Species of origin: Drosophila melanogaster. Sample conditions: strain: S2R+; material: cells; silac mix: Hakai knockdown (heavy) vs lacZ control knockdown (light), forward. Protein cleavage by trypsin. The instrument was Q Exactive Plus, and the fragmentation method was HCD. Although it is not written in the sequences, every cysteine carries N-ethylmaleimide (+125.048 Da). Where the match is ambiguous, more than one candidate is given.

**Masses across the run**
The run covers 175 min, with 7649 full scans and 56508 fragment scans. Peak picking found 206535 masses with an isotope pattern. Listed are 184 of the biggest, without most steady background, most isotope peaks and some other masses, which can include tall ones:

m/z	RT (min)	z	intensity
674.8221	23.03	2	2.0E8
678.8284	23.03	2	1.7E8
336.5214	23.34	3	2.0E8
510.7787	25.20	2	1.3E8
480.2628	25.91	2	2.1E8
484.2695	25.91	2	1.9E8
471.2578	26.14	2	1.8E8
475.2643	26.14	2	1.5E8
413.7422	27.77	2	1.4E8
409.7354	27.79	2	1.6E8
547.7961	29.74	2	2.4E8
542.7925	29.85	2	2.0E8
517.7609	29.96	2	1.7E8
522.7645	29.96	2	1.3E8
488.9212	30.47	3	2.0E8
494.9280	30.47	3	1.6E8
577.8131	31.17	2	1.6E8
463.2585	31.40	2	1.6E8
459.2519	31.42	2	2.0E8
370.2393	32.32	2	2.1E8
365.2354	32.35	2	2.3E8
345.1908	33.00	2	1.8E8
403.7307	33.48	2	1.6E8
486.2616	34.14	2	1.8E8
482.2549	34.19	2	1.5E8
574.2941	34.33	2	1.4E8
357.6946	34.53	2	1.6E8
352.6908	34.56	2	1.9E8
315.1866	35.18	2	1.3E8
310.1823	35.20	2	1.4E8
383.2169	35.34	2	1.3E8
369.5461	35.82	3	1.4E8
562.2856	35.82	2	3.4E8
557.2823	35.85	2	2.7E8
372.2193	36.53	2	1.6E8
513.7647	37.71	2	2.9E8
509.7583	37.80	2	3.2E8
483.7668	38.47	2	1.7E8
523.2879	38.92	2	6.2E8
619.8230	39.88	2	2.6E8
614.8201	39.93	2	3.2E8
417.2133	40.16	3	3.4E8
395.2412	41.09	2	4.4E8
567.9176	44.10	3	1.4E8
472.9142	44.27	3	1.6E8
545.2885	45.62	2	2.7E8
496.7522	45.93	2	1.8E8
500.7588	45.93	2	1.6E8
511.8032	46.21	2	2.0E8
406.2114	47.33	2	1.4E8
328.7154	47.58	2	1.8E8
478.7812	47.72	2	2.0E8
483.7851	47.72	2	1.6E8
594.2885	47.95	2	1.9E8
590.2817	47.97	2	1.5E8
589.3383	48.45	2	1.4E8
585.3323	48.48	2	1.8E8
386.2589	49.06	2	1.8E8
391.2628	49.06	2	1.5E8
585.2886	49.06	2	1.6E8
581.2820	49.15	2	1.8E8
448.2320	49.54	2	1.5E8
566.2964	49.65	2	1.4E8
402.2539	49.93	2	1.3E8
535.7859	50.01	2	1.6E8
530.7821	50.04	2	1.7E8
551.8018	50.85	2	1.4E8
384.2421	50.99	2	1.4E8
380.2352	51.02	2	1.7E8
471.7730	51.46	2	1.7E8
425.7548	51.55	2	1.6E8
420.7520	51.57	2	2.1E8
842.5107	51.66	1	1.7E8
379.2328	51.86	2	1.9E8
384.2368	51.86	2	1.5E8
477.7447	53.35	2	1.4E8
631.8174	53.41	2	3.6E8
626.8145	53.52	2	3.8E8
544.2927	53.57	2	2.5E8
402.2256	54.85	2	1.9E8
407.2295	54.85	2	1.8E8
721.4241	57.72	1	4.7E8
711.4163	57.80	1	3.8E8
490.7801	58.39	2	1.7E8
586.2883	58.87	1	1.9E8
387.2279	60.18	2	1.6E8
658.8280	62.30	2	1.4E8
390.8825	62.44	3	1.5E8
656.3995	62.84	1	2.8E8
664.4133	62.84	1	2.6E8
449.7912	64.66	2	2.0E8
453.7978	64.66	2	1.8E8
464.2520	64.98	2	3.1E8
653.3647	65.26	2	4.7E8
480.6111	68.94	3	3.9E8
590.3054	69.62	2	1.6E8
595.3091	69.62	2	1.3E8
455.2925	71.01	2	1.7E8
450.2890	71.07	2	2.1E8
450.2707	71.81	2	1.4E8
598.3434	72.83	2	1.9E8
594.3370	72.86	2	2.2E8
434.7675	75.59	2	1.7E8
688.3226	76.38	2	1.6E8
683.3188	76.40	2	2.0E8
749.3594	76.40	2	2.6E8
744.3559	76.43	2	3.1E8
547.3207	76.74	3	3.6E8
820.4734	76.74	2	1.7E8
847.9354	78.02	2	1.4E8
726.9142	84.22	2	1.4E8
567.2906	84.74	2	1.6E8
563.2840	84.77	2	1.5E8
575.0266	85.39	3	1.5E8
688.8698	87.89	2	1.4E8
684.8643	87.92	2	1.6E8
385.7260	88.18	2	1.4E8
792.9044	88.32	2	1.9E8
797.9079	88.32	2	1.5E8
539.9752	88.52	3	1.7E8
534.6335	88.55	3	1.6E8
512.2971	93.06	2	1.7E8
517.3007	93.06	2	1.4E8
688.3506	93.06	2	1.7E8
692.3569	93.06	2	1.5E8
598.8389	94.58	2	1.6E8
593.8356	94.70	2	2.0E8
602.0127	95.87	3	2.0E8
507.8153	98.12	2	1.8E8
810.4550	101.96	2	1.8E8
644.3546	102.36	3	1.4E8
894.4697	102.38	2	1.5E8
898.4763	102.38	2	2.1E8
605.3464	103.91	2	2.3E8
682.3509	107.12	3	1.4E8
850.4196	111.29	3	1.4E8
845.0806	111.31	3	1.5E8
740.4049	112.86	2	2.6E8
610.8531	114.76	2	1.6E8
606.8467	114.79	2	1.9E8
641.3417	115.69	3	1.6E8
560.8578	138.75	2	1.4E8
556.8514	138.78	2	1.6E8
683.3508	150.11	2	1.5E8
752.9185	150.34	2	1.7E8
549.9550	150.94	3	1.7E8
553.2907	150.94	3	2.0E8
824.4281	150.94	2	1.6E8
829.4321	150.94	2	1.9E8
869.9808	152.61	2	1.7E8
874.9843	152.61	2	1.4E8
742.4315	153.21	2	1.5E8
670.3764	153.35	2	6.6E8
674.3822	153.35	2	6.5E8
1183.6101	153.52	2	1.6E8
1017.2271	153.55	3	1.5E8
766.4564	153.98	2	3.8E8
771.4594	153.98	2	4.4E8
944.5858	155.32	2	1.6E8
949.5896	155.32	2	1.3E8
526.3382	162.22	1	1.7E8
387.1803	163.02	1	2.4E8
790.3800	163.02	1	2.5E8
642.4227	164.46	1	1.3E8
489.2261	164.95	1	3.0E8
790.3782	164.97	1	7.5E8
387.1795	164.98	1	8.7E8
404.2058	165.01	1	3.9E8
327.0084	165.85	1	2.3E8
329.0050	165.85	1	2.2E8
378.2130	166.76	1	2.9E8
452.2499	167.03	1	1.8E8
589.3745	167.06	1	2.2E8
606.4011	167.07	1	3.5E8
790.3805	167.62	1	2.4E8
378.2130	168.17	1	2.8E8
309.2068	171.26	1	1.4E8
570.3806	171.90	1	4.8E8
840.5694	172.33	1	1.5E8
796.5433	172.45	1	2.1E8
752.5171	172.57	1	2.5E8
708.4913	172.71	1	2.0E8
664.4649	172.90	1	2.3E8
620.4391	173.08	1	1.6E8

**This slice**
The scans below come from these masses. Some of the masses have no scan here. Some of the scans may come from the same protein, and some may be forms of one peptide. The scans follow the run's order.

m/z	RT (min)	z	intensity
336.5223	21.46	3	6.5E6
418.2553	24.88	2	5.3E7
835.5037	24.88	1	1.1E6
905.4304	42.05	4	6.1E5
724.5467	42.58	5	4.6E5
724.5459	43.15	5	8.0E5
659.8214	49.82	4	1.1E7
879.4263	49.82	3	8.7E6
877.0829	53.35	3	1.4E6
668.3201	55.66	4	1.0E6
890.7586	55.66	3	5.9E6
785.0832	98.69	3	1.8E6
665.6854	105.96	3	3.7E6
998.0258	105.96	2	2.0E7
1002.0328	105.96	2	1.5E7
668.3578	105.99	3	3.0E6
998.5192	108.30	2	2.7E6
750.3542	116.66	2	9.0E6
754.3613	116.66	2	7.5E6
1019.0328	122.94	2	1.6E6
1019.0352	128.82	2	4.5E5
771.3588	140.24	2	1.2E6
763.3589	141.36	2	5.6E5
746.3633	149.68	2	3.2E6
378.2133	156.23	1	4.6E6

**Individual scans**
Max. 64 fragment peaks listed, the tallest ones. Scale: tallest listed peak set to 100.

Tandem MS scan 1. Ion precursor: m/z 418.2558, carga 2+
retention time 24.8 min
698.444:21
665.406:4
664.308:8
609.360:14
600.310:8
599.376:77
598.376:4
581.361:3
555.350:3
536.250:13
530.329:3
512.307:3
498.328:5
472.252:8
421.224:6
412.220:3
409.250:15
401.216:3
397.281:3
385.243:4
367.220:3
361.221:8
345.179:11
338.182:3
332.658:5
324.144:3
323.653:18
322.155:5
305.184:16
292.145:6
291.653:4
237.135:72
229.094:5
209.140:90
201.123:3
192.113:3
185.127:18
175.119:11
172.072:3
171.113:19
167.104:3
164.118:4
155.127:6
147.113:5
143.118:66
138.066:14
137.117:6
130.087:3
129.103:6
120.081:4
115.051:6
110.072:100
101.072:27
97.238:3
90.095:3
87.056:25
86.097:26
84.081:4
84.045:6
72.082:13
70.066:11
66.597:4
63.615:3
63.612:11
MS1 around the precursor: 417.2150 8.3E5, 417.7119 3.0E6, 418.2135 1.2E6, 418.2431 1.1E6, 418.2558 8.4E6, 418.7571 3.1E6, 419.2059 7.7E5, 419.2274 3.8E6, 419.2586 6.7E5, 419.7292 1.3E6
Sequences that fit:
- HVTITVR[Label:13C(6)15N(4)] - 0.98
Protein: MIP15702p (Pax, D3DMM0)
Peak annotations: imm. V = 72.082; imm. L/I = 86.097; imm. H = 110.072; y1 = 185.127; int VT = 201.123; a2 = 209.140; b2 = 237.135; b3 = 338.182; y3 = 385.243; prec-H2O²⁺ = 409.250; y4 = 498.328; y5-H2O = 581.361; y5 = 599.376; y6 = 698.444

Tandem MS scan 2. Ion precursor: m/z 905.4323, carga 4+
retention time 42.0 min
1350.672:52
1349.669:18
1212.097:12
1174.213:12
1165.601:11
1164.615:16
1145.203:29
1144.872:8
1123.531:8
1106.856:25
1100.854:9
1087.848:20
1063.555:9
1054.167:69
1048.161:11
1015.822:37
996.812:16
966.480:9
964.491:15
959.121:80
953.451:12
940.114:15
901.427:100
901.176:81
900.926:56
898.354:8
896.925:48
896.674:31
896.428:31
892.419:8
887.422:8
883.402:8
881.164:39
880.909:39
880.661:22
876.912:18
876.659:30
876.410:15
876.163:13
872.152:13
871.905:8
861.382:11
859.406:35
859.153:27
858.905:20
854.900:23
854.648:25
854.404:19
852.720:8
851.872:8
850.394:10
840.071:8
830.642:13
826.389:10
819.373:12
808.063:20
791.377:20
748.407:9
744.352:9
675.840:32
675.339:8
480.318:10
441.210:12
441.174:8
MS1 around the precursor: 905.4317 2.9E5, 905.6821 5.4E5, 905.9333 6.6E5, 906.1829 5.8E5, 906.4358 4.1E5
Sequences that fit:
- VSNGTN[Deamidated]GIGNGSHPQQHSSTVQHQTVTDYARPNK with an M+1 precursor - 0.40
- VSN[Deamidated]GTNGIGNGSHPQQHSSTVQHQTVTDYARPNK with an M+1 precursor - 0.10
- VSNGTNGIGN[Deamidated]GSHPQQHSSTVQHQTVTDYARPNK with an M+1 precursor - 0.05
Protein: MIP15702p (Pax, D3DMM0), if the peptide is right
Peak annotations (best match): b5-H2O = 441.210; b8 = 744.352; y6 = 748.407; y21³⁺ = 808.063; prec-NH3⁴⁺ = 900.926; prec-NH3⁴⁺ 13C = 901.176; prec-NH3⁴⁺ 13C2 = 901.427; y8 = 964.491; y17²⁺ = 966.480; y9 = 1063.555; y10 = 1164.615

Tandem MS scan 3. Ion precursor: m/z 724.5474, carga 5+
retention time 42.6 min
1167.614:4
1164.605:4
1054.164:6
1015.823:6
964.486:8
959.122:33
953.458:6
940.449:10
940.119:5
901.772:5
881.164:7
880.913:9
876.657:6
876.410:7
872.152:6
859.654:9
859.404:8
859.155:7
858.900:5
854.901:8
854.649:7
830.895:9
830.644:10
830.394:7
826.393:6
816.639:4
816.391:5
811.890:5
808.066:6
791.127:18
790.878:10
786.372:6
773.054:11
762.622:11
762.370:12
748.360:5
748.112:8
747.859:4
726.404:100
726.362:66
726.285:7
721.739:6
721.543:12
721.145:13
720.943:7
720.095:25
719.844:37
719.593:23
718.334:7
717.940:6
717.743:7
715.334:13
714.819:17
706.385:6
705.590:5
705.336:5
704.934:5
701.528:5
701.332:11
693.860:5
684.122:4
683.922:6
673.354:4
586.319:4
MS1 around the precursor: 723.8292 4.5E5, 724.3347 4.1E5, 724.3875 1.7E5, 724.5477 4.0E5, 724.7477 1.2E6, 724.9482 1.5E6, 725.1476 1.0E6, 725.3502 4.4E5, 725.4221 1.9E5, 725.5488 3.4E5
Sequences that fit:
- VSNGTN[Deamidated]GIGNGSHPQQHSSTVQHQTVTDYARPNK with an M+1 precursor - 0.20
- VSN[Deamidated]GTNGIGNGSHPQQHSSTVQHQTVTDYARPNK with an M+1 precursor - 0.15
- VSNGTNGIGN[Deamidated]GSHPQQHSSTVQHQTVTDYARPNK with an M+1 precursor - 0.15
Protein: MIP15702p (Pax, D3DMM0), if the peptide is right
Peak annotations (best match): prec-NH3⁵⁺ = 720.943; prec-NH3⁵⁺ 13C = 721.145; y21³⁺ = 808.066; y24³⁺ = 901.772; y8 = 964.486; y10 = 1164.605

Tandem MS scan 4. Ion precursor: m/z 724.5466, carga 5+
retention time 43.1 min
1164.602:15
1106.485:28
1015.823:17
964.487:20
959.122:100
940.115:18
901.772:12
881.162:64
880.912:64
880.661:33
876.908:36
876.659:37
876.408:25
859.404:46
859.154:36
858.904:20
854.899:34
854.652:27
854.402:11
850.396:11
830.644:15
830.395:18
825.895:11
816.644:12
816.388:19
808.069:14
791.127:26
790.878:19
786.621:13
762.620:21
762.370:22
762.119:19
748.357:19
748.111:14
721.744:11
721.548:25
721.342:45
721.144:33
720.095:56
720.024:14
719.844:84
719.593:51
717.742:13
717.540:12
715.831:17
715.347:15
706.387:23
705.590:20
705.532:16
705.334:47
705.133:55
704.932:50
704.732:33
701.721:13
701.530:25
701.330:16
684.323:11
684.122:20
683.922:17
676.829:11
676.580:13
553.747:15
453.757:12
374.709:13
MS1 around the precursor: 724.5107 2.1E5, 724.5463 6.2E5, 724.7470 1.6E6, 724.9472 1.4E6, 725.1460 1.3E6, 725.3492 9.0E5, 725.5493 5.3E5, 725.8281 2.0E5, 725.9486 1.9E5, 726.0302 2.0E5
Sequences that fit:
- VSNGTN[Deamidated]GIGNGSHPQQHSSTVQHQTVTDYARPNK with an M+1 precursor - 0.20
- VSN[Deamidated]GTNGIGNGSHPQQHSSTVQHQTVTDYARPNK with an M+1 precursor - 0.20
- VSNGTNGIGN[Deamidated]GSHPQQHSSTVQHQTVTDYARPNK with an M+1 precursor - 0.15
Protein: MIP15702p (Pax, D3DMM0), if the peptide is right
Peak annotations (best match): y6²⁺ = 374.709; y21³⁺ = 808.069; y24³⁺ = 901.772; y8 = 964.487; y10 = 1164.602

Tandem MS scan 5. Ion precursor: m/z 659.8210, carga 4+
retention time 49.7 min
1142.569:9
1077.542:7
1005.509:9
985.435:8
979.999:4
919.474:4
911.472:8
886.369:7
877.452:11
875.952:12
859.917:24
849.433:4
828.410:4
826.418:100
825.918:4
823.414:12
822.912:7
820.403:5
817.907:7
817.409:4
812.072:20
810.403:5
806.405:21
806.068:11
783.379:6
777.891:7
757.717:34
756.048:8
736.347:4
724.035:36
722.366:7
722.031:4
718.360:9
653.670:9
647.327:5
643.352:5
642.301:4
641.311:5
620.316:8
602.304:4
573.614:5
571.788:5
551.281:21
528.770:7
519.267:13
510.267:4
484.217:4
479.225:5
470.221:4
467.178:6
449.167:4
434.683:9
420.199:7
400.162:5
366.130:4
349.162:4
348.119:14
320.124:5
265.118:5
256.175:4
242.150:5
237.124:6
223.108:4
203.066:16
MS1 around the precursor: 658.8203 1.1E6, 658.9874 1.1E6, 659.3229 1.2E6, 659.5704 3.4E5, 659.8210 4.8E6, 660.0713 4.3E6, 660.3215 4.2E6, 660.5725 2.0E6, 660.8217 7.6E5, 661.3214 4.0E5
Sequences that fit:
- DSYTPNHAVPGQQVHQAYTSQATK[Label:13C(6)15N(2)] - 0.99
Protein: MIP15702p (Pax, D3DMM0)
Peak annotations: b2 = 203.066; int YT-CO = 237.124; y2 = 256.175; int YT = 265.118; b3-H2O = 348.119; int PNH = 349.162; b3 = 366.130; int PNHA = 420.199; b8-H2O²⁺ = 434.683; b4-H2O = 449.167; b4 = 467.178; b9-H2O²⁺ = 484.217; int PGQQV = 510.267; int PNHAV = 519.267; y15³⁺ = 551.281; y10²⁺ = 571.788; y6 = 643.352; int PGQQVH = 647.327; y18³⁺ = 653.670; y20³⁺ = 724.035; y21³⁺ = 757.717; y14²⁺ = 777.891; y22³⁺ = 812.072; y15-H2O²⁺ = 817.409; y15-NH3²⁺ = 817.907; y15²⁺ = 826.418; y16²⁺ = 875.952; y8 = 877.452; b8 = 886.369; y17²⁺ = 911.472; y18²⁺ = 979.999; b9 = 985.435; y9 = 1005.509; y10 = 1142.569

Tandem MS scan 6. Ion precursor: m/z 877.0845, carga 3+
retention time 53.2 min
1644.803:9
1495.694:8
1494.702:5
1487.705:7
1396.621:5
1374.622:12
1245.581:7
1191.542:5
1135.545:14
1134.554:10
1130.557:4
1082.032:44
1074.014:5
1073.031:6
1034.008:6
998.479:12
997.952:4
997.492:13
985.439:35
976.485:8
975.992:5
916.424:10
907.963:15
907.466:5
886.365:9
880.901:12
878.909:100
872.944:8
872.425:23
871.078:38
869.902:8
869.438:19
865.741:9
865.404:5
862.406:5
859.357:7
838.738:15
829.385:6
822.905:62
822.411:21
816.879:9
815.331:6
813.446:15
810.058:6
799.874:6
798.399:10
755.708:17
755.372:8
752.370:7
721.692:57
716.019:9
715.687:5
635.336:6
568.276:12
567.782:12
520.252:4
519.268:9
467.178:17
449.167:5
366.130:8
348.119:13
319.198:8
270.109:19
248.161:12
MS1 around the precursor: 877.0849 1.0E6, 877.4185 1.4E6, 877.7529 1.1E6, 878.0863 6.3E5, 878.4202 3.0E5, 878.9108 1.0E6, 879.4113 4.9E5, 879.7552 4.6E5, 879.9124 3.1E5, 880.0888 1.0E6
Against scan 5, this peptide measures about 7.02 Da lighter. Shared peaks include that scan's b3, b4, b8 and b9. Shifted by that mass, divided by the ion's charge: that scan's y15²⁺ to 822.905, y17²⁺ to 907.963, y18²⁺ to 976.485, y21³⁺ to 755.372.
Sequences that fit:
- DSYTPNHAVPGQQ[Deamidated]VHQAYTSQATK - 0.55
- DSYTPNHAVPGQ[Deamidated]QVHQAYTSQATK - 0.40
Protein: MIP15702p (Pax, D3DMM0)
Peak annotations (best match): y2 = 248.161; y3 = 319.198; b3-H2O = 348.119; b3 = 366.130; b4-H2O = 449.167; b4 = 467.178; int PNHAV = 519.268; y10²⁺ = 567.782; y6 = 635.336; y21³⁺ = 755.372; y21³⁺ 13C = 755.708; y7 = 798.399; b7 = 815.331; b15²⁺ = 816.879; y15²⁺ = 822.905; y23³⁺ = 838.738; y8 = 869.438; prec-H2O³⁺ = 871.078; b16²⁺ = 880.901; b8 = 886.365; y17²⁺ = 907.963; b17²⁺ = 916.424; y18²⁺ = 976.485; b9 = 985.439; y9 = 997.492; b18²⁺ = 997.952; y20-H2O²⁺ = 1073.031; y20²⁺ = 1082.032; y10 = 1134.554; b22²⁺ = 1191.542; b13 = 1396.621; b14 = 1495.694; y15 = 1644.803

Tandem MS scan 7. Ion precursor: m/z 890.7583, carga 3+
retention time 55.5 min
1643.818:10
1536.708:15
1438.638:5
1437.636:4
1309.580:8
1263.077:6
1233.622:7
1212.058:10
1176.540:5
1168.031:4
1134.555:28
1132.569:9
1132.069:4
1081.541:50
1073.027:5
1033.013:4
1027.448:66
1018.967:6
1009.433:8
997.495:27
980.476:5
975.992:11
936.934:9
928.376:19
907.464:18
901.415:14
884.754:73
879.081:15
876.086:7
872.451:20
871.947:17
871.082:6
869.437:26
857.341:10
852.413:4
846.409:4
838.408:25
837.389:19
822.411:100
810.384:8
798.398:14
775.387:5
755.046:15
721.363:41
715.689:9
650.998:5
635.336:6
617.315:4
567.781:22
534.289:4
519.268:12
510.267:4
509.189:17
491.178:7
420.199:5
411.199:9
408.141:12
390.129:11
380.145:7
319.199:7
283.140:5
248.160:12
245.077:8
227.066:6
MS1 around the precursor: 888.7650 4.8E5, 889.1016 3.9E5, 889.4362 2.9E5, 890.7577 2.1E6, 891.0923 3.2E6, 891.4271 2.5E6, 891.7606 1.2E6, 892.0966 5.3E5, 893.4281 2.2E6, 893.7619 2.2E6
Sequences that fit:
- [Acetyl]-DSYTPNHAVPGQQVHQAYTSQATK - 0.70
Protein: MIP15702p (Pax, D3DMM0), if the peptide is right
Peak annotations: b2-H2O = 227.066; b2 = 245.077; y2 = 248.160; int PGQ = 283.140; y3 = 319.199; a3 = 380.145; b3-H2O = 390.129; b3 = 408.141; int PGQQ = 411.199; int PNHA = 420.199; b4-H2O = 491.178; b4 = 509.189; int PGQQV = 510.267; int PNHAV = 519.268; y5 = 534.289; y10²⁺ = 567.781; y11²⁺ = 617.315; y6 = 635.336; y21³⁺ = 755.046; y7 = 798.398; y15²⁺ = 822.411; b15²⁺ = 837.389; y23³⁺ = 838.408; y8-NH3 = 852.413; b7 = 857.341; y8 = 869.437; y16²⁺ = 871.947; y16²⁺ 13C = 872.451; prec-H2O³⁺ = 884.754; b16²⁺ = 901.415; y17²⁺ = 907.464; b8 = 928.376; b17²⁺ = 936.934; y18²⁺ = 975.992; y9-NH3 = 980.476; y9 = 997.495; b9-H2O = 1009.433; b9 = 1027.448; y19²⁺ = 1033.013; y20-NH3²⁺ = 1073.027; y20²⁺ = 1081.541; y21²⁺ = 1132.069; y21²⁺ 13C = 1132.569; y10 = 1134.555; b21-NH3²⁺ = 1168.031; b21²⁺ = 1176.540; b22²⁺ = 1212.058; y11 = 1233.622; b12 = 1309.580; b13 = 1437.636; b13 13C = 1438.638; b14 = 1536.708; y15 = 1643.818

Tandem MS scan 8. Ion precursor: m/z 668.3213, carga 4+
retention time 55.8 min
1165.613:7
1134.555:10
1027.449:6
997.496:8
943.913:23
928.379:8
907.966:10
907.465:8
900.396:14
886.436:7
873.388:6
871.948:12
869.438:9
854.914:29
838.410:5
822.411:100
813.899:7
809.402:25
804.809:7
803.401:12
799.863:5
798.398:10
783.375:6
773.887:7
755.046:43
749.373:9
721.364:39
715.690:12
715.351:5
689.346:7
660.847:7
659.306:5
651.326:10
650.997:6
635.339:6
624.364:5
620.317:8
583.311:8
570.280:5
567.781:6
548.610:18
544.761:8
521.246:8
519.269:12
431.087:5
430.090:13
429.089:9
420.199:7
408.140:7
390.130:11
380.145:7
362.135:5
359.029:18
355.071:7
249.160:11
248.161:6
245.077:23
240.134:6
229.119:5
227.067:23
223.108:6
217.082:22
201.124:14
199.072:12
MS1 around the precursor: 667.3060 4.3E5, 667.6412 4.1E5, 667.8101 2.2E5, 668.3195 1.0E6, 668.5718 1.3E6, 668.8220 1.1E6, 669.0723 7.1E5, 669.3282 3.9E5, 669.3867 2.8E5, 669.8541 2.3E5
Sequences that fit:
- [Acetyl]-DSYTPNHAVPGQQVHQAYTSQATK - 0.85
Protein: MIP15702p (Pax, D3DMM0)
Peak annotations: a2 = 217.082; b2-H2O = 227.067; b2 = 245.077; y2 = 248.161; a3 = 380.145; b3-H2O = 390.130; b3 = 408.140; int PNHA = 420.199; int PNHAV = 519.269; y15³⁺ = 548.610; y10²⁺ = 567.781; y6 = 635.339; y18³⁺ = 650.997; y18³⁺ 13C = 651.326; y20³⁺ = 721.364; y21³⁺ = 755.046; y14²⁺ = 773.887; y7 = 798.398; y22³⁺ = 809.402; y15-NH3²⁺ = 813.899; y15²⁺ = 822.411; y23³⁺ = 838.410; y8 = 869.438; y16²⁺ = 871.948; y17²⁺ = 907.465; y17²⁺ 13C = 907.966; b8 = 928.379; y9 = 997.496; b9 = 1027.449; y10 = 1134.555

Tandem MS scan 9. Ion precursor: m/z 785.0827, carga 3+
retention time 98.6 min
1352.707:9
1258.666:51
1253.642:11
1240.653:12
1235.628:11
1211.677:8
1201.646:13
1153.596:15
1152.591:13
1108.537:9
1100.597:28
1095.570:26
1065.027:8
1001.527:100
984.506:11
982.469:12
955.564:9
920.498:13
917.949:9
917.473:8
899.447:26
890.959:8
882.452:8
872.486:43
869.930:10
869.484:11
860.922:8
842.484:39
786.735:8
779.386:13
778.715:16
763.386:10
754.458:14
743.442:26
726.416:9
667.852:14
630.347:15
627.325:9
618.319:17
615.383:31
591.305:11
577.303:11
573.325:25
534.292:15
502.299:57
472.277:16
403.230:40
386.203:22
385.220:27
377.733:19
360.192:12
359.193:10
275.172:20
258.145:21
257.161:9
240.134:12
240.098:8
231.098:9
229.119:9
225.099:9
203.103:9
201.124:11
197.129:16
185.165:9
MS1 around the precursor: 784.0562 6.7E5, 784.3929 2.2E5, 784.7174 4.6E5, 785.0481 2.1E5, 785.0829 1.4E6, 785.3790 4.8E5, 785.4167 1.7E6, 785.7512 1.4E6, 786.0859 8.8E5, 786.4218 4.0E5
Sequences that fit:
- TEKLTGPDGPVGTVEEQIVQQK - 0.99
Protein: MIP15702p (Pax, D3DMM0)
Peak annotations: int PV = 197.129; int TV = 201.124; a2 = 203.103; int VE = 229.119; b2 = 231.098; y2-H2O = 257.161; y2-NH3 = 258.145; y2 = 275.172; b3 = 359.193; y3-H2O = 385.220; y3-NH3 = 386.203; y3 = 403.230; b4 = 472.277; y4 = 502.299; b5 = 573.325; y5 = 615.383; b13-H2O²⁺ = 618.319; b13²⁺ = 627.325; b6 = 630.347; b14-H2O²⁺ = 667.852; y6-NH3 = 726.416; y6 = 743.442; b17-H2O²⁺ = 860.922; b17²⁺ = 869.930; y7 = 872.486; y17-NH3²⁺ = 882.452; y17²⁺ = 890.959; b9 = 899.447; b18-H2O²⁺ = 917.473; y8-NH3 = 984.506; y8 = 1001.527; b11 = 1095.570; y9 = 1100.597; b12 = 1152.591; b12 13C = 1153.596; y10 = 1201.646; b13-H2O = 1235.628; y11-H2O = 1240.653; b13 = 1253.642; y11 = 1258.666; b14 = 1352.707

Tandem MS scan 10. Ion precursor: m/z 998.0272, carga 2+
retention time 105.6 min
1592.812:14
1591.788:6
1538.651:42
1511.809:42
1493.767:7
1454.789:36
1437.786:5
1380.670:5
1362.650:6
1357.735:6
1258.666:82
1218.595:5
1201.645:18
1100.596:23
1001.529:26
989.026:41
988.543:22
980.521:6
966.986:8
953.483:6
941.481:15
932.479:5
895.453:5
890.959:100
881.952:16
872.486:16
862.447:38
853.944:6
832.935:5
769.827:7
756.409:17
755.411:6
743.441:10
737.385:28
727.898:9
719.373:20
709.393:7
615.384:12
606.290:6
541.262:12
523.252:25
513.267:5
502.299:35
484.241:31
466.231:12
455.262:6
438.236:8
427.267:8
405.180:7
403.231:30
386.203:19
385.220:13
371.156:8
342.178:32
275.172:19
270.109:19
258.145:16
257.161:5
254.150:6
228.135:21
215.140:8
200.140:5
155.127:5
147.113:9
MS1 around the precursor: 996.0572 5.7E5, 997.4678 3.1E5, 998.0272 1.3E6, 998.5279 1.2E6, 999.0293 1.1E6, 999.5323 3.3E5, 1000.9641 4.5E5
Against scan 9, the neutral mass is about 358.19 Da lighter. Shared peaks include scan 9's y5, y6, y7, y8, y9, y10, y11 and y17²⁺. Shifted by that mass: scan 9's b5 to 215.140 (b2 here), b9 to 541.262 (b6 here), b11 to 737.385 (b8 here), b13 to 895.453 (b10 here).
Sequences that fit:
- LTGPDGPVGTVEEQIVQQK - 0.99
Protein: MIP15702p (Pax, D3DMM0)
Peak annotations: y1 = 147.113; int VQ-CO = 200.140; b2 = 215.140; int VQ = 228.135; b3-H2O = 254.150; y2-H2O = 257.161; y2-NH3 = 258.145; int GPD = 270.109; y2 = 275.172; int TGPD = 371.156; y3-H2O = 385.220; y3-NH3 = 386.203; y3 = 403.231; b5-H2O = 466.231; b5 = 484.241; y4 = 502.299; a6 = 513.267; b6-H2O = 523.252; b6 = 541.262; y5 = 615.384; a8 = 709.393; b8-H2O = 719.373; y13²⁺ = 727.898; b8 = 737.385; y6 = 743.441; y14²⁺ = 756.409; y16²⁺ = 862.447; y7 = 872.486; y17-H2O²⁺ = 881.952; y17²⁺ = 890.959; b10 = 895.453; y18-H2O²⁺ = 932.479; y18²⁺ = 941.481; prec-H2O²⁺ = 989.026; y8 = 1001.529; y9 = 1100.596; y10 = 1201.645; y11 = 1258.666; y12 = 1357.735; b14-H2O = 1362.650; b14 = 1380.670; y13 = 1454.789; y14 = 1511.809; b16 = 1592.812

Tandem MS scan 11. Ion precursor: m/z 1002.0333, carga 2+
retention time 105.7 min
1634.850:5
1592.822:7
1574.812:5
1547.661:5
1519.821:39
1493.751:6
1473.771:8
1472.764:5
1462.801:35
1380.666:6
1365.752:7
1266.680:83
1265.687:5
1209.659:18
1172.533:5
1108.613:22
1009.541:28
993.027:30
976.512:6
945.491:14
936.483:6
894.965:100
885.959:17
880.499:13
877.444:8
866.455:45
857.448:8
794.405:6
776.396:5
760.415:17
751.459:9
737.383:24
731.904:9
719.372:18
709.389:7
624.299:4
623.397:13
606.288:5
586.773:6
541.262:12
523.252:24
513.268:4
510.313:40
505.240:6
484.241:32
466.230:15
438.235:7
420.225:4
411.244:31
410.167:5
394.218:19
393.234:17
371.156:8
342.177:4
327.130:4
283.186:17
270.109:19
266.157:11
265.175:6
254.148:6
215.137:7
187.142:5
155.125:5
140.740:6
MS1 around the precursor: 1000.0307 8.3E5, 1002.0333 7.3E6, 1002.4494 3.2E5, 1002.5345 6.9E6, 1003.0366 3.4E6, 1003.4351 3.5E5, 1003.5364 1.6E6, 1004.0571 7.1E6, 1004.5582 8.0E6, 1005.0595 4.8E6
Relative to scan 10, the neutral mass is about 8.01 Da heavier. Shared peaks include that scan's b2, b5, b6, b8, b14 and b16. Shifted by that mass: scan 10's y1 to 155.125, y2 to 283.186, y3 to 411.244, y4 to 510.313, y5 to 623.397.
Sequences that fit:
- LTGPDGPVGTVEEQIVQQK[Label:13C(6)15N(2)] - 0.99
Protein: MIP15702p (Pax, D3DMM0)
Peak annotations: y1 = 155.125; a2 = 187.142; b2 = 215.137; b3-H2O = 254.148; y2-H2O = 265.175; y2-NH3 = 266.157; int GPD = 270.109; y2 = 283.186; int GPDG = 327.130; int TGPD = 371.156; y3-H2O = 393.234; y3-NH3 = 394.218; y3 = 411.244; b5-H2O = 466.230; b5 = 484.241; y4 = 510.313; a6 = 513.268; b6-H2O = 523.252; b6 = 541.262; y5 = 623.397; a8 = 709.389; b8-H2O = 719.372; y13²⁺ = 731.904; b8 = 737.383; y6 = 751.459; y14²⁺ = 760.415; b9-H2O = 776.396; b9 = 794.405; y16-H2O²⁺ = 857.448; y16²⁺ = 866.455; b10-H2O = 877.444; y7 = 880.499; y17-H2O²⁺ = 885.959; y17²⁺ = 894.965; y18-H2O²⁺ = 936.483; y18²⁺ = 945.491; b11-H2O = 976.512; prec-H2O²⁺ = 993.027; y8 = 1009.541; y9 = 1108.613; y10 = 1209.659; y11 = 1266.680; y12 = 1365.752; b14 = 1380.666; y13 = 1462.801; b15 = 1493.751; y14 = 1519.821; b16-H2O = 1574.812; b16 = 1592.822; y15 = 1634.850

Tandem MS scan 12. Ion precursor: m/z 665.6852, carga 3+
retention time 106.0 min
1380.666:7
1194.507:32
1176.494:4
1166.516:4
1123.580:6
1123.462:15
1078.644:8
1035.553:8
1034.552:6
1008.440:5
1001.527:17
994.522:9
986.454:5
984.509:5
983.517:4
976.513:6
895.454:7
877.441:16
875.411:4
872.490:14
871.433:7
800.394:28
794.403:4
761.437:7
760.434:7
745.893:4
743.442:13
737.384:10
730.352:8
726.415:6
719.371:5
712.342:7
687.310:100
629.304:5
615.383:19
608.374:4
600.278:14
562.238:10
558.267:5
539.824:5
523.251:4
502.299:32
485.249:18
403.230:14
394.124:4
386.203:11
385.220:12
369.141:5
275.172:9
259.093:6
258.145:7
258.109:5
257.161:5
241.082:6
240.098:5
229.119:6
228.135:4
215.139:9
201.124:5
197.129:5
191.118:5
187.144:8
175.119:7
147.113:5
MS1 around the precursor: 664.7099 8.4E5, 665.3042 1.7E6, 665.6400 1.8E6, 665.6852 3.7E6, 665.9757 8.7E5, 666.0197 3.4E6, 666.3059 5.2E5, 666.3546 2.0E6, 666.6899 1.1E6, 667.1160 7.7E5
The same neutral mass as scan 10, in a different charge state and at about the same time. The peaks in common include scan 10's y1, y2, y3, y4, y5, y6, y7 and y8.
Sequences that fit:
- LTGPDGPVGTVEEQIVQQK - 0.99
Protein: MIP15702p (Pax, D3DMM0)
Peak annotations: y1 = 147.113; a2 = 187.144; b2-H2O = 197.129; b2 = 215.139; y2-H2O = 257.161; y2-NH3 = 258.145; y2 = 275.172; y3-H2O = 385.220; y3-NH3 = 386.203; y3 = 403.230; y4 = 502.299; b6-H2O = 523.251; y5 = 615.383; b8-H2O = 719.371; y6-NH3 = 726.415; b8 = 737.384; y6 = 743.442; b9 = 794.403; y7 = 872.490; b10-H2O = 877.441; b10 = 895.454; b11-H2O = 976.513; y8-H2O = 983.517; y8-NH3 = 984.509; b11 = 994.522; y8 = 1001.527; b14 = 1380.666
Probably co-isolated: AFTHTATYDDAISDYFR, charge 3, m/z 665.30; its peaks: y1 = 175.119; y3 = 485.249; b5 = 558.267; y4 = 600.278; b6 = 629.304; y5 = 687.310; b7 = 730.352; y6 = 800.394; y7 = 871.433; y8 = 986.454; b9 = 1008.440; b11 = 1194.507

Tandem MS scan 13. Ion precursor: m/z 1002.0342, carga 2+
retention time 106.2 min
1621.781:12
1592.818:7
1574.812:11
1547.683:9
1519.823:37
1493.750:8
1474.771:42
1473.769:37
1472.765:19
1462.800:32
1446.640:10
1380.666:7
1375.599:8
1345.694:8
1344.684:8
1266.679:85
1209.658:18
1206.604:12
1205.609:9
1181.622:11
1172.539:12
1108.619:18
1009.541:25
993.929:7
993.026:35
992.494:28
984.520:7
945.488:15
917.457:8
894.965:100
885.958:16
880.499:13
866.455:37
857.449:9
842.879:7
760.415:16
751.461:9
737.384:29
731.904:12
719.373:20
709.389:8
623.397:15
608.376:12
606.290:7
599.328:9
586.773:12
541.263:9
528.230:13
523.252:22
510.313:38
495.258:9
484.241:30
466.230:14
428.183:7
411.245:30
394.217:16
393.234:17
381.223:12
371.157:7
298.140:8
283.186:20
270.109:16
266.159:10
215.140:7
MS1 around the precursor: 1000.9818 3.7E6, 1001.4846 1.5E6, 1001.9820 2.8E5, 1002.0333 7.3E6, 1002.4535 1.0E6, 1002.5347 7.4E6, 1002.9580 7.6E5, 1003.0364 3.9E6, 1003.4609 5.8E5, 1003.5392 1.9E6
The same precursor as scan 11 and at about the same time. Shared peaks include scan 11's y11, y13, y13²⁺, y14, y14²⁺, y16²⁺, y17²⁺ and y18²⁺.
Sequences that fit:
- LTGPDGPVGTVEEQIVQQK[Label:13C(6)15N(2)] - 0.99
Protein: MIP15702p (Pax, D3DMM0)
Peak annotations: b2 = 215.140; y2-NH3 = 266.159; int GPD = 270.109; y2 = 283.186; int TGPD = 371.157; y3-H2O = 393.234; y3-NH3 = 394.217; y3 = 411.245; b5-H2O = 466.230; b5 = 484.241; y4 = 510.313; b6-H2O = 523.252; b6 = 541.263; y5 = 623.397; a8 = 709.389; b8-H2O = 719.373; y13²⁺ = 731.904; b8 = 737.384; y6 = 751.461; y14²⁺ = 760.415; y16-H2O²⁺ = 857.449; y16²⁺ = 866.455; y7 = 880.499; y17-H2O²⁺ = 885.958; y17²⁺ = 894.965; y18²⁺ = 945.488; prec-H2O²⁺ = 993.026; y8 = 1009.541; y9 = 1108.619; y10 = 1209.658; y11 = 1266.679; b14 = 1380.666; y13 = 1462.800; b15 = 1493.750; y14 = 1519.823; b16-H2O = 1574.812; b16 = 1592.818

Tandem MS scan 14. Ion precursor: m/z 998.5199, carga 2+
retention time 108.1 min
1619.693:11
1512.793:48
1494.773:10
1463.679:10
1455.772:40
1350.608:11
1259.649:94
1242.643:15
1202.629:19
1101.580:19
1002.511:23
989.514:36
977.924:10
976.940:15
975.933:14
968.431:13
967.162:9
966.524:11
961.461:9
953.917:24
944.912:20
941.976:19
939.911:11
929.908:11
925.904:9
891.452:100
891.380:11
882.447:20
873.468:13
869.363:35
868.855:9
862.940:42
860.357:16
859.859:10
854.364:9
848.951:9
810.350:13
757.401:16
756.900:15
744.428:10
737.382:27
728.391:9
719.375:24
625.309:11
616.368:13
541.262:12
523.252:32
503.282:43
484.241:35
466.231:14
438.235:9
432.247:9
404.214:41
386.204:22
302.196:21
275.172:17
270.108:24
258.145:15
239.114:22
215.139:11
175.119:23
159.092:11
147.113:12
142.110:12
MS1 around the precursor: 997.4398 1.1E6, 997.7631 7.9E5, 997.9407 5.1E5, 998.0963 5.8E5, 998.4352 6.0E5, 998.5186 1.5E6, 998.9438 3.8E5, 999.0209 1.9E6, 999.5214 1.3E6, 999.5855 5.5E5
Compared with scan 10, this peptide measures about 0.99 Da heavier. The peaks in common include scan 10's b2, b5, b6, b8, y1 and y2. Shifted by that mass: scan 10's y3 to 404.214, y4 to 503.282, y5 to 616.368, y6 to 744.428, y7 to 873.468.
Sequences that fit:
- LTGPDGPVGTVEEQIVQ[Deamidated]QK - 0.98
Protein: MIP15702p (Pax, D3DMM0)
Peak annotations: y1 = 147.113; b2 = 215.139; y2-NH3 = 258.145; int GPD = 270.108; y2 = 275.172; y3-H2O = 386.204; y3 = 404.214; b5-H2O = 466.231; b5 = 484.241; y4 = 503.282; b6-H2O = 523.252; b6 = 541.262; y5 = 616.368; b8-H2O = 719.375; y13²⁺ = 728.391; b8 = 737.382; y6 = 744.428; y14²⁺ = 756.900; y14²⁺ 13C = 757.401; y16²⁺ = 862.940; y7 = 873.468; y17-H2O²⁺ = 882.447; y17²⁺ = 891.452; y18²⁺ = 941.976; prec-H2O²⁺ = 989.514; y8 = 1002.511; y9 = 1101.580; y10 = 1202.629; y11 = 1259.649; y13 = 1455.772; y14-H2O = 1494.773; y14 = 1512.793

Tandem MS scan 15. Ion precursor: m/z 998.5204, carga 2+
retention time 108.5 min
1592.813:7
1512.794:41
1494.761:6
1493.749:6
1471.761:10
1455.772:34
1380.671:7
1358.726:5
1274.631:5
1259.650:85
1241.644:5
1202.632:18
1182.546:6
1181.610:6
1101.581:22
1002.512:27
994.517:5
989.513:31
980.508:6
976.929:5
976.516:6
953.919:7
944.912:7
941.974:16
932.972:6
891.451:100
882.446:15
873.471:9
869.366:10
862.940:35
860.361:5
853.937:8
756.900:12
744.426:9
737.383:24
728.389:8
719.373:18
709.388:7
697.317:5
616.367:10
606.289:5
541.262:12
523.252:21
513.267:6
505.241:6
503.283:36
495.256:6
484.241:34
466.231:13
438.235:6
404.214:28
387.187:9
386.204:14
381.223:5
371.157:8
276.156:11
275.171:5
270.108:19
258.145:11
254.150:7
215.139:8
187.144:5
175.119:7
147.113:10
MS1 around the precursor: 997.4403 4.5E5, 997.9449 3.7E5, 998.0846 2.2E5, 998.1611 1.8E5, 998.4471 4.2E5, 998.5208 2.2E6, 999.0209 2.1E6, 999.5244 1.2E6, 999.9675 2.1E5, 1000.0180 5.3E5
Same precursor as scan 14 and at about the same time. A modification may sit on another residue here, which would move the fragments between the two sites. The peaks in common include scan 14's y11, y13, y13²⁺, y14, y14²⁺, y16²⁺, y17²⁺ and y18²⁺.
Sequences that fit:
- LTGPDGPVGTVEEQIVQQ[Deamidated]K - 0.80
- LTGPDGPVGTVEEQIVQ[Deamidated]QK - 0.20
Protein: MIP15702p (Pax, D3DMM0)
Peak annotations (best match): y1 = 147.113; a2 = 187.144; b2 = 215.139; b3-H2O = 254.150; y2-H2O = 258.145; int GPD = 270.108; y2 = 276.156; int TGPD = 371.157; y3-H2O = 386.204; y3-NH3 = 387.187; y3 = 404.214; b5-H2O = 466.231; b5 = 484.241; y4 = 503.283; a6 = 513.267; b6-H2O = 523.252; b6 = 541.262; y5 = 616.367; a8 = 709.388; b8-H2O = 719.373; y13²⁺ = 728.389; b8 = 737.383; y6 = 744.426; y14²⁺ = 756.900; y16-H2O²⁺ = 853.937; y16²⁺ = 862.940; y7 = 873.471; y17-H2O²⁺ = 882.446; y17²⁺ = 891.451; y18-H2O²⁺ = 932.972; y18²⁺ = 941.974; b11-H2O = 976.516; prec-H2O²⁺ = 989.513; b11 = 994.517; y8 = 1002.512; y9 = 1101.581; y10 = 1202.632; y11-H2O = 1241.644; y11 = 1259.650; y12 = 1358.726; b14 = 1380.671; y13 = 1455.772; b15 = 1493.749; b15 13C = 1494.761; y14 = 1512.794; b16 = 1592.813

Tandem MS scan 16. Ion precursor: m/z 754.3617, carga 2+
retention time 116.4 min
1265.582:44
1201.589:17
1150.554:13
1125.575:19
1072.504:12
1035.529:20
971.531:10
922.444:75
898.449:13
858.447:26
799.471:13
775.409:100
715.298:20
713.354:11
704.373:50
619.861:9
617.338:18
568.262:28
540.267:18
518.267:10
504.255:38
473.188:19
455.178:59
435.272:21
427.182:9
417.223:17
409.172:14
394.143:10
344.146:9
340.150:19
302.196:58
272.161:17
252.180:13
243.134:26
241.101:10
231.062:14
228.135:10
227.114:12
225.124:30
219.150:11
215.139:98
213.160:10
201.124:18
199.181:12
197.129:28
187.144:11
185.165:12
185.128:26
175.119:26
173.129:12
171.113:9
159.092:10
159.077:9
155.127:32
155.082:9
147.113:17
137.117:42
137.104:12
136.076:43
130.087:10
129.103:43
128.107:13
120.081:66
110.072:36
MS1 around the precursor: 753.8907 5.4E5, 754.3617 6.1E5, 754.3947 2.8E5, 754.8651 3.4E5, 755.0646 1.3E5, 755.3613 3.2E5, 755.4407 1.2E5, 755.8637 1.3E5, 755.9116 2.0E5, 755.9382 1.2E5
Sequences that fit:
- ELDDLM[Oxidation]ASLSDFK[Label:13C(6)15N(2)] - 0.99
Protein: MIP15702p (Pax, D3DMM0)
Peak annotations: imm. F = 120.081; y1-H2O = 137.117; y1 = 155.127; int AS = 159.077; int SL-CO = 173.129; int SL = 201.124; a2 = 215.139; b2-H2O = 225.124; int DD = 231.062; b2 = 243.134; int ASL = 272.161; y2 = 302.196; b3-H2O = 340.150; int LDD = 344.146; y3 = 417.223; b4-H2O = 455.178; b4 = 473.188; y4 = 504.255; y9²⁺ = 518.267; b5-H2O = 568.262; y5 = 617.338; y6 = 704.373; b6-H2O = 715.298; y7 = 775.409; y8-CH4SO = 858.447; y8 = 922.444; y9-CH4SO = 971.531; y9 = 1035.529; y10 = 1150.554; y11-CH4SO = 1201.589; y11 = 1265.582

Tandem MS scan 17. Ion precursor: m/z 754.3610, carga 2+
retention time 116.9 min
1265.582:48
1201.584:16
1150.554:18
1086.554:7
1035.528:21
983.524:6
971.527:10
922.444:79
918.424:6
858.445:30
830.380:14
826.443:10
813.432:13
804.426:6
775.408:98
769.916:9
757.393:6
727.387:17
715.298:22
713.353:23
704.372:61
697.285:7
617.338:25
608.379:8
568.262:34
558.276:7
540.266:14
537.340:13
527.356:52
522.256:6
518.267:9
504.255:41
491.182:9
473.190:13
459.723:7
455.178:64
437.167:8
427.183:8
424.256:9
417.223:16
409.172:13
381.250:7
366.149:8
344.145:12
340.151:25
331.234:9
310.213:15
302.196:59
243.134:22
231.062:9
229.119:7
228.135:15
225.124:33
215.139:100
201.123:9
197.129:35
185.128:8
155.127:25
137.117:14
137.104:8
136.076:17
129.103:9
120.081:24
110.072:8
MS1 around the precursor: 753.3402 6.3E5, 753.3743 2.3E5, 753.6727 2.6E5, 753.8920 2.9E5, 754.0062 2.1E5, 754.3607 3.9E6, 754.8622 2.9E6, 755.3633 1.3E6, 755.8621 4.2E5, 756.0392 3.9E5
The same precursor as scan 16 and at about the same time. Recurring here: that scan's y5, y6, y7, y8, y9, y9²⁺, y10 and y11.
Sequences that fit:
- ELDDLM[Oxidation]ASLSDFK[Label:13C(6)15N(2)] - 0.99
Protein: MIP15702p (Pax, D3DMM0)
Peak annotations: imm. F = 120.081; y1-H2O = 137.117; y1 = 155.127; int SL = 201.123; a2 = 215.139; b2-H2O = 225.124; int LD = 229.119; int DD = 231.062; b2 = 243.134; y2 = 302.196; b3-H2O = 340.151; int LDD = 344.145; y3 = 417.223; b4-H2O = 455.178; b4 = 473.190; int DDLM[Oxidation] = 491.182; y4 = 504.255; y9²⁺ = 518.267; b5-H2O = 568.262; y5 = 617.338; y6 = 704.372; b6-H2O = 715.298; y7-H2O = 757.393; y7 = 775.408; y8-CH4SO = 858.445; y8 = 922.444; y9-CH4SO = 971.527; y9 = 1035.528; y10-CH4SO = 1086.554; y10 = 1150.554; y11-CH4SO = 1201.584; y11 = 1265.582

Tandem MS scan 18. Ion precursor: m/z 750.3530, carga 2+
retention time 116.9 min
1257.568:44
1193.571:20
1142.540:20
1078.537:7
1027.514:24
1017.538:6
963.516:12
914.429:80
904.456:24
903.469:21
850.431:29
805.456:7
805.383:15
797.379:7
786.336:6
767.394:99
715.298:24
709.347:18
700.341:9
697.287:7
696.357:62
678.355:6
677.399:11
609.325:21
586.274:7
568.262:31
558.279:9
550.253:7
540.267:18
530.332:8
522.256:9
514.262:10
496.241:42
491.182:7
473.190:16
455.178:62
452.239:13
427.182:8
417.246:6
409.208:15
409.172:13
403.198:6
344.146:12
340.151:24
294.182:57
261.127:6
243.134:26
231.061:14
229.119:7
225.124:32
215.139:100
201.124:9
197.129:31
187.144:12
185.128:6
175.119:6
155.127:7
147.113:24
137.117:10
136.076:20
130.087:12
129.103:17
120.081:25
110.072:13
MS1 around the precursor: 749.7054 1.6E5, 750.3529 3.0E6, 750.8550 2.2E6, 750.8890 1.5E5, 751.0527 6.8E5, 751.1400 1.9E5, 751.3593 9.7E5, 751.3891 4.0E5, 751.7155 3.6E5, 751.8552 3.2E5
Against scan 17, this peptide measures about 8.02 Da lighter. Recurring here: that scan's b2 and b4. Shifted by that mass: scan 17's y1 to 147.113, y2 to 294.182, y3 to 409.208, y4 to 496.241, y5 to 609.325.
Sequences that fit:
- ELDDLM[Oxidation]ASLSDFK - 0.99
Protein: MIP15702p (Pax, D3DMM0)
Peak annotations: imm. F = 120.081; y1-H2O = 129.103; y1-NH3 = 130.087; y1 = 147.113; int SL = 201.124; a2 = 215.139; b2-H2O = 225.124; int LD = 229.119; int DD = 231.061; b2 = 243.134; int LM[Oxidation] = 261.127; y2 = 294.182; b3-H2O = 340.151; int LDD = 344.146; y3 = 409.208; b4-H2O = 455.178; b4 = 473.190; int DDLM[Oxidation] = 491.182; y4 = 496.241; y9²⁺ = 514.262; a5 = 558.279; b5-H2O = 568.262; b5 = 586.274; y5 = 609.325; y6 = 696.357; b6-H2O = 715.298; y7 = 767.394; b7-H2O = 786.336; y8-CH4SO = 850.431; y8 = 914.429; y9-CH4SO = 963.516; y9 = 1027.514; y10-CH4SO = 1078.537; y10 = 1142.540; y11-CH4SO = 1193.571; y11 = 1257.568

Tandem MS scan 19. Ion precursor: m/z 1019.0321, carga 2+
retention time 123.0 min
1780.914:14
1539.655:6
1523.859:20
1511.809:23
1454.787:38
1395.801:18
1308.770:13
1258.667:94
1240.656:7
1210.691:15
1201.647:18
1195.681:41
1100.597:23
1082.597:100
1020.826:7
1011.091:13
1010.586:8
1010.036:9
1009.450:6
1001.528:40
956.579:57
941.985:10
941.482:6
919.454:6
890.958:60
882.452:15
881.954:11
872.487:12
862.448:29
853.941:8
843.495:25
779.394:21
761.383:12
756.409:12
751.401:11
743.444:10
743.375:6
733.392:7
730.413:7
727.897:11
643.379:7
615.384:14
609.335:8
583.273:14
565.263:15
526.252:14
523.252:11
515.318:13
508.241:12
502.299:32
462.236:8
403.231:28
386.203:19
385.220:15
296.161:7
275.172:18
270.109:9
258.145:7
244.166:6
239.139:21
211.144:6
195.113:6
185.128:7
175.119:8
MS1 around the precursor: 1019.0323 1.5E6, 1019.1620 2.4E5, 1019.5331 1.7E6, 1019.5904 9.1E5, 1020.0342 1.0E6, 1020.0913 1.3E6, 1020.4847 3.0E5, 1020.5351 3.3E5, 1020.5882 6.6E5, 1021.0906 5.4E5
Sequences that fit:
- [Acetyl]-LTGPDGPVGTVEEQIVQQK - 0.25
Protein: MIP15702p (Pax, D3DMM0), if the peptide is right
Peak annotations: b2-H2O = 239.139; y2-NH3 = 258.145; int GPD = 270.109; y2 = 275.172; b3-H2O = 296.161; y3-H2O = 385.220; y3-NH3 = 386.203; y3 = 403.231; y4 = 502.299; b5-H2O = 508.241; int PDGPVG = 523.252; b5 = 526.252; b6-H2O = 565.263; b6 = 583.273; y5 = 615.384; y13²⁺ = 727.897; y6 = 743.444; a8 = 751.401; y14²⁺ = 756.409; b8-H2O = 761.383; b8 = 779.394; y16-NH3²⁺ = 853.941; y16²⁺ = 862.448; y7 = 872.487; y17-H2O²⁺ = 881.954; y17-NH3²⁺ = 882.452; y17²⁺ = 890.958; b10-H2O = 919.454; y18²⁺ = 941.482; y18²⁺ 13C = 941.985; y8 = 1001.528; y9 = 1100.597; y10 = 1201.647; y11-H2O = 1240.656; y11 = 1258.667; y13 = 1454.787; y14 = 1511.809; y17 = 1780.914

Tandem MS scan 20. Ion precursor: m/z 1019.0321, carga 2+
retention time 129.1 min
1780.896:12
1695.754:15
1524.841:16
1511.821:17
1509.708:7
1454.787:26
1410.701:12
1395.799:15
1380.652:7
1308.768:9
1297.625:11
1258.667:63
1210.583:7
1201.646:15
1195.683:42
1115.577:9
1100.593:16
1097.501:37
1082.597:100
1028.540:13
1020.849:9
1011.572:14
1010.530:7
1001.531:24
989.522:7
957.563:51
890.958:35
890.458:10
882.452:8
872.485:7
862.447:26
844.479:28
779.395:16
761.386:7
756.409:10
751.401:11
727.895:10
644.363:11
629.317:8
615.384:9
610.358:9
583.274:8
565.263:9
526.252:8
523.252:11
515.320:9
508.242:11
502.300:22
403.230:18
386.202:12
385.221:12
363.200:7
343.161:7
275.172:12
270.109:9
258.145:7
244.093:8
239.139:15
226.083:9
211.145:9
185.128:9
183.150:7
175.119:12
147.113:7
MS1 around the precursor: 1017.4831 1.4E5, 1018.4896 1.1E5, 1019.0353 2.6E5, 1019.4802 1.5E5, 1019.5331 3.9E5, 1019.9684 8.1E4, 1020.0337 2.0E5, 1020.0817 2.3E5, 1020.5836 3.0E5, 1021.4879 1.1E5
Sequences that fit:
- [Acetyl]-LTGPDGPVGTVEEQIVQQK - 0.25
Protein: MIP15702p (Pax, D3DMM0), if the peptide is right
Peak annotations: y1 = 147.113; b2-H2O = 239.139; y2-NH3 = 258.145; int GPD = 270.109; y2 = 275.172; y3-H2O = 385.221; y3-NH3 = 386.202; y3 = 403.230; y4 = 502.300; b5-H2O = 508.242; int PDGPVG = 523.252; b5 = 526.252; b6-H2O = 565.263; b6 = 583.274; y5 = 615.384; y13²⁺ = 727.895; a8 = 751.401; y14²⁺ = 756.409; b8-H2O = 761.386; b8 = 779.395; y16²⁺ = 862.447; y7 = 872.485; y17-NH3²⁺ = 882.452; y17²⁺ = 890.958; y8 = 1001.531; y9 = 1100.593; y10 = 1201.646; y11 = 1258.667; y13 = 1454.787; y14 = 1511.821; y17 = 1780.896

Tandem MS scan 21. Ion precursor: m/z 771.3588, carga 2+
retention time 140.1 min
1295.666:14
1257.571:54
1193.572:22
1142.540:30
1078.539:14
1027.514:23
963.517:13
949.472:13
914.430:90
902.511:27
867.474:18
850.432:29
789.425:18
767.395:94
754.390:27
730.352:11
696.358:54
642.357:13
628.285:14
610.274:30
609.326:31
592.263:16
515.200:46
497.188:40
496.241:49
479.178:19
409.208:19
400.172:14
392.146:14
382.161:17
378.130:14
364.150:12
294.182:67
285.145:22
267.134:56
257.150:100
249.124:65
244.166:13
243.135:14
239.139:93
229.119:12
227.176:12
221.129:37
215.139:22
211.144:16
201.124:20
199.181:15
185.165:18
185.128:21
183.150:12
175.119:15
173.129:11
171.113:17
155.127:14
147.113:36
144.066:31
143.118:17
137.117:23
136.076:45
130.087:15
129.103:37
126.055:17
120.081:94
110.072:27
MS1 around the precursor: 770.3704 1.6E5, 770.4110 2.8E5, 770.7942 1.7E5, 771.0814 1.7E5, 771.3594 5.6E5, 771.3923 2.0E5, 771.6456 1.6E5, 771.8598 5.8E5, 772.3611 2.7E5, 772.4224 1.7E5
Sequences that fit:
- [Acetyl]-ELDDLM[Oxidation]ASLSDFK - 0.40
Protein: MIP15702p (Pax, D3DMM0), if the peptide is right
Peak annotations: imm. F = 120.081; y1-H2O = 129.103; y1-NH3 = 130.087; a1 = 144.066; y1 = 147.113; int SL-CO = 173.129; int SL = 201.124; int LD = 229.119; a2 = 257.150; b2-H2O = 267.134; b2 = 285.145; y2 = 294.182; b3-H2O = 382.161; b3 = 400.172; y3 = 409.208; y4 = 496.241; b4-H2O = 497.188; b4 = 515.200; y5 = 609.326; b5-H2O = 610.274; b5 = 628.285; y6 = 696.358; y7 = 767.395; y8-CH4SO = 850.432; y8 = 914.430; y9-CH4SO = 963.517; y9 = 1027.514; y10-CH4SO = 1078.539; y10 = 1142.540; y11-CH4SO = 1193.572; y11 = 1257.571

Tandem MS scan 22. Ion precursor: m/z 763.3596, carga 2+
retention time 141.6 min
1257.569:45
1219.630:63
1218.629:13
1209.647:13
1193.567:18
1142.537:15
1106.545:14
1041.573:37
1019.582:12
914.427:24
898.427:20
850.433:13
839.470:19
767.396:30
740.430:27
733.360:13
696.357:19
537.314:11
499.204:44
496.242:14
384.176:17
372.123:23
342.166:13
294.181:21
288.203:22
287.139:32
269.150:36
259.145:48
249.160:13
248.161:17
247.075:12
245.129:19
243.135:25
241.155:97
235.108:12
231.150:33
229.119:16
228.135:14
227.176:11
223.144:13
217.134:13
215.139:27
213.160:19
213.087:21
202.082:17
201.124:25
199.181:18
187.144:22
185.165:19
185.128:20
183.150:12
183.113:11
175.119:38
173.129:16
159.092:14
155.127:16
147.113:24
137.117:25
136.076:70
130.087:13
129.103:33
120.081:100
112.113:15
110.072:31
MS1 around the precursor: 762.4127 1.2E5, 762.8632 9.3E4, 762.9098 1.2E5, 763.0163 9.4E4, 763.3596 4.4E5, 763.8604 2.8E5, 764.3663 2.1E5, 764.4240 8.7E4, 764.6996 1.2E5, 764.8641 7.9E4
Relative to scan 18, this peptide measures about 26.01 Da heavier. Recurring here: scan 18's y1, y2, y4, y6, y7, y8, y10 and y11. Moved by the same mass: that scan's b2 to 269.150, b4 to 499.204.
Sequences that fit:
- [Delta:H(2)C(2)]-ELDDLM[Oxidation]ASLSDFK - 0.90
Protein: MIP15702p (Pax, D3DMM0)
Peak annotations: imm. F = 120.081; y1-H2O = 129.103; y1-NH3 = 130.087; y1 = 147.113; a2 = 241.155; b2 = 269.150; y2 = 294.181; b3 = 384.176; y4 = 496.242; b4 = 499.204; y6 = 696.357; y7 = 767.396; y8-CH4SO = 850.433; y8 = 914.427; y10 = 1142.537; y11-CH4SO = 1193.567; y11 = 1257.569

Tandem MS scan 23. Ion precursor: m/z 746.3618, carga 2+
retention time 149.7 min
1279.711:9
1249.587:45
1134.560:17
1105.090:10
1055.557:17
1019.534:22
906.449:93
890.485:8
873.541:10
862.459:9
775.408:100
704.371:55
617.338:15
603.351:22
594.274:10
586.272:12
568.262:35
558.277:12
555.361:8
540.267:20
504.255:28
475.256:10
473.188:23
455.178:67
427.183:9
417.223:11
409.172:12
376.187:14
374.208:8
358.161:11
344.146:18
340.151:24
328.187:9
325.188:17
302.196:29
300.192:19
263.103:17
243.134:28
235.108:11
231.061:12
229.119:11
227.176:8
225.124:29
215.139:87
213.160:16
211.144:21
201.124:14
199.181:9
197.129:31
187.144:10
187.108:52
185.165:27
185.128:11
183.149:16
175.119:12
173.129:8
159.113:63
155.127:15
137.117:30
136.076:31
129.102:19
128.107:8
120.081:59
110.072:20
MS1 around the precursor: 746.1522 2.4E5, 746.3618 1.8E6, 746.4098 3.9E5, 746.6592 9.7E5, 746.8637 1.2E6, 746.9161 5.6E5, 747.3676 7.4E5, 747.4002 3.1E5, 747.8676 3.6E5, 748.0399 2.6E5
Compared with scan 17, the neutral mass is about 16.00 Da lighter. Shared peaks include that scan's b4, y1, y2, y3, y4, y5, y6 and y7. Moved by the same mass: scan 17's y8 to 906.449, y9 to 1019.534, y10 to 1134.560, y11 to 1249.587.
Sequences that fit:
- ELDDLMASLSDFK[Label:13C(6)15N(2)] - 0.99
Protein: MIP15702p (Pax, D3DMM0)
Peak annotations: imm. F = 120.081; y1-H2O = 137.117; y1 = 155.127; int SL-CO = 173.129; int SL = 201.124; a2 = 215.139; b2-H2O = 225.124; int LD = 229.119; int DD = 231.061; int DF-CO = 235.108; b2 = 243.134; int DF = 263.103; y2 = 302.196; b3-H2O = 340.151; int LDD = 344.146; b3 = 358.161; y3 = 417.223; b4-H2O = 455.178; b4 = 473.188; y4 = 504.255; a5 = 558.277; b5-H2O = 568.262; b5 = 586.272; y5 = 617.338; y6 = 704.371; y7 = 775.408; y8 = 906.449; y9 = 1019.534; y10 = 1134.560; y11 = 1249.587

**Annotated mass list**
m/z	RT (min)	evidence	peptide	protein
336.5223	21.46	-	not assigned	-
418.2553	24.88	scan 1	HVTITVR[Label:13C(6)15N(4)]	Pax
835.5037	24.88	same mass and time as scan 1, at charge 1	HVTITVR[Label:13C(6)15N(4)]	Pax
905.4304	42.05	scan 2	VSNGTN[Deamidated]GIGNGSHPQQHSSTVQHQTVTDYARPNK with an M+1 precursor (only a guess)	Pax, if the peptide is right
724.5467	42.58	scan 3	VSNGTN[Deamidated]GIGNGSHPQQHSSTVQHQTVTDYARPNK with an M+1 precursor (only a guess)	Pax, if the peptide is right
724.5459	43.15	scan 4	VSNGTN[Deamidated]GIGNGSHPQQHSSTVQHQTVTDYARPNK with an M+1 precursor (only a guess)	Pax, if the peptide is right
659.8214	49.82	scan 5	DSYTPNHAVPGQQVHQAYTSQATK[Label:13C(6)15N(2)]	Pax
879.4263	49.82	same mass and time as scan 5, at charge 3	DSYTPNHAVPGQQVHQAYTSQATK[Label:13C(6)15N(2)]	Pax
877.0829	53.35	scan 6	DSYTPNHAVPGQQ[Deamidated]VHQAYTSQATK (site uncertain)	Pax
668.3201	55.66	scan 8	[Acetyl]-DSYTPNHAVPGQQVHQAYTSQATK	Pax
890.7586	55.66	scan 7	[Acetyl]-DSYTPNHAVPGQQVHQAYTSQATK (uncertain)	Pax, if the peptide is right
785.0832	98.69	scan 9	TEKLTGPDGPVGTVEEQIVQQK	Pax
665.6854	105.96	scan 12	LTGPDGPVGTVEEQIVQQK	Pax
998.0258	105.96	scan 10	LTGPDGPVGTVEEQIVQQK	Pax
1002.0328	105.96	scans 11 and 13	LTGPDGPVGTVEEQIVQQK[Label:13C(6)15N(2)]	Pax
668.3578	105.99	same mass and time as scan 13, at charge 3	LTGPDGPVGTVEEQIVQQK[Label:13C(6)15N(2)]	Pax
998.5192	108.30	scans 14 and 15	LTGPDGPVGTVEEQIVQ[Deamidated]QK	Pax
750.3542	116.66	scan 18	ELDDLM[Oxidation]ASLSDFK	Pax
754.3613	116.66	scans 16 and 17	ELDDLM[Oxidation]ASLSDFK[Label:13C(6)15N(2)]	Pax
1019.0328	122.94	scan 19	[Acetyl]-LTGPDGPVGTVEEQIVQQK (only a guess)	Pax, if the peptide is right
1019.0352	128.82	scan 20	[Acetyl]-LTGPDGPVGTVEEQIVQQK (only a guess)	Pax, if the peptide is right
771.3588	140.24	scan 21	[Acetyl]-ELDDLM[Oxidation]ASLSDFK (only a guess)	Pax, if the peptide is right
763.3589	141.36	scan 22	[Delta:H(2)C(2)]-ELDDLM[Oxidation]ASLSDFK	Pax
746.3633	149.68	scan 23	ELDDLMASLSDFK[Label:13C(6)15N(2)]	Pax
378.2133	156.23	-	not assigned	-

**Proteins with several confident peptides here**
- Scans 1, 5, 6, 8, 9, 10, 11, 12, 13, 14, 15, 16, 17, 18, 22 and 23: 5 peptides of MIP15702p (Pax, D3DMM0). These scans cover residues 179-185 and 189-247 of its 563 residues. Scans 2, 3, 4, 7, 19, 20 and 21 may belong here too.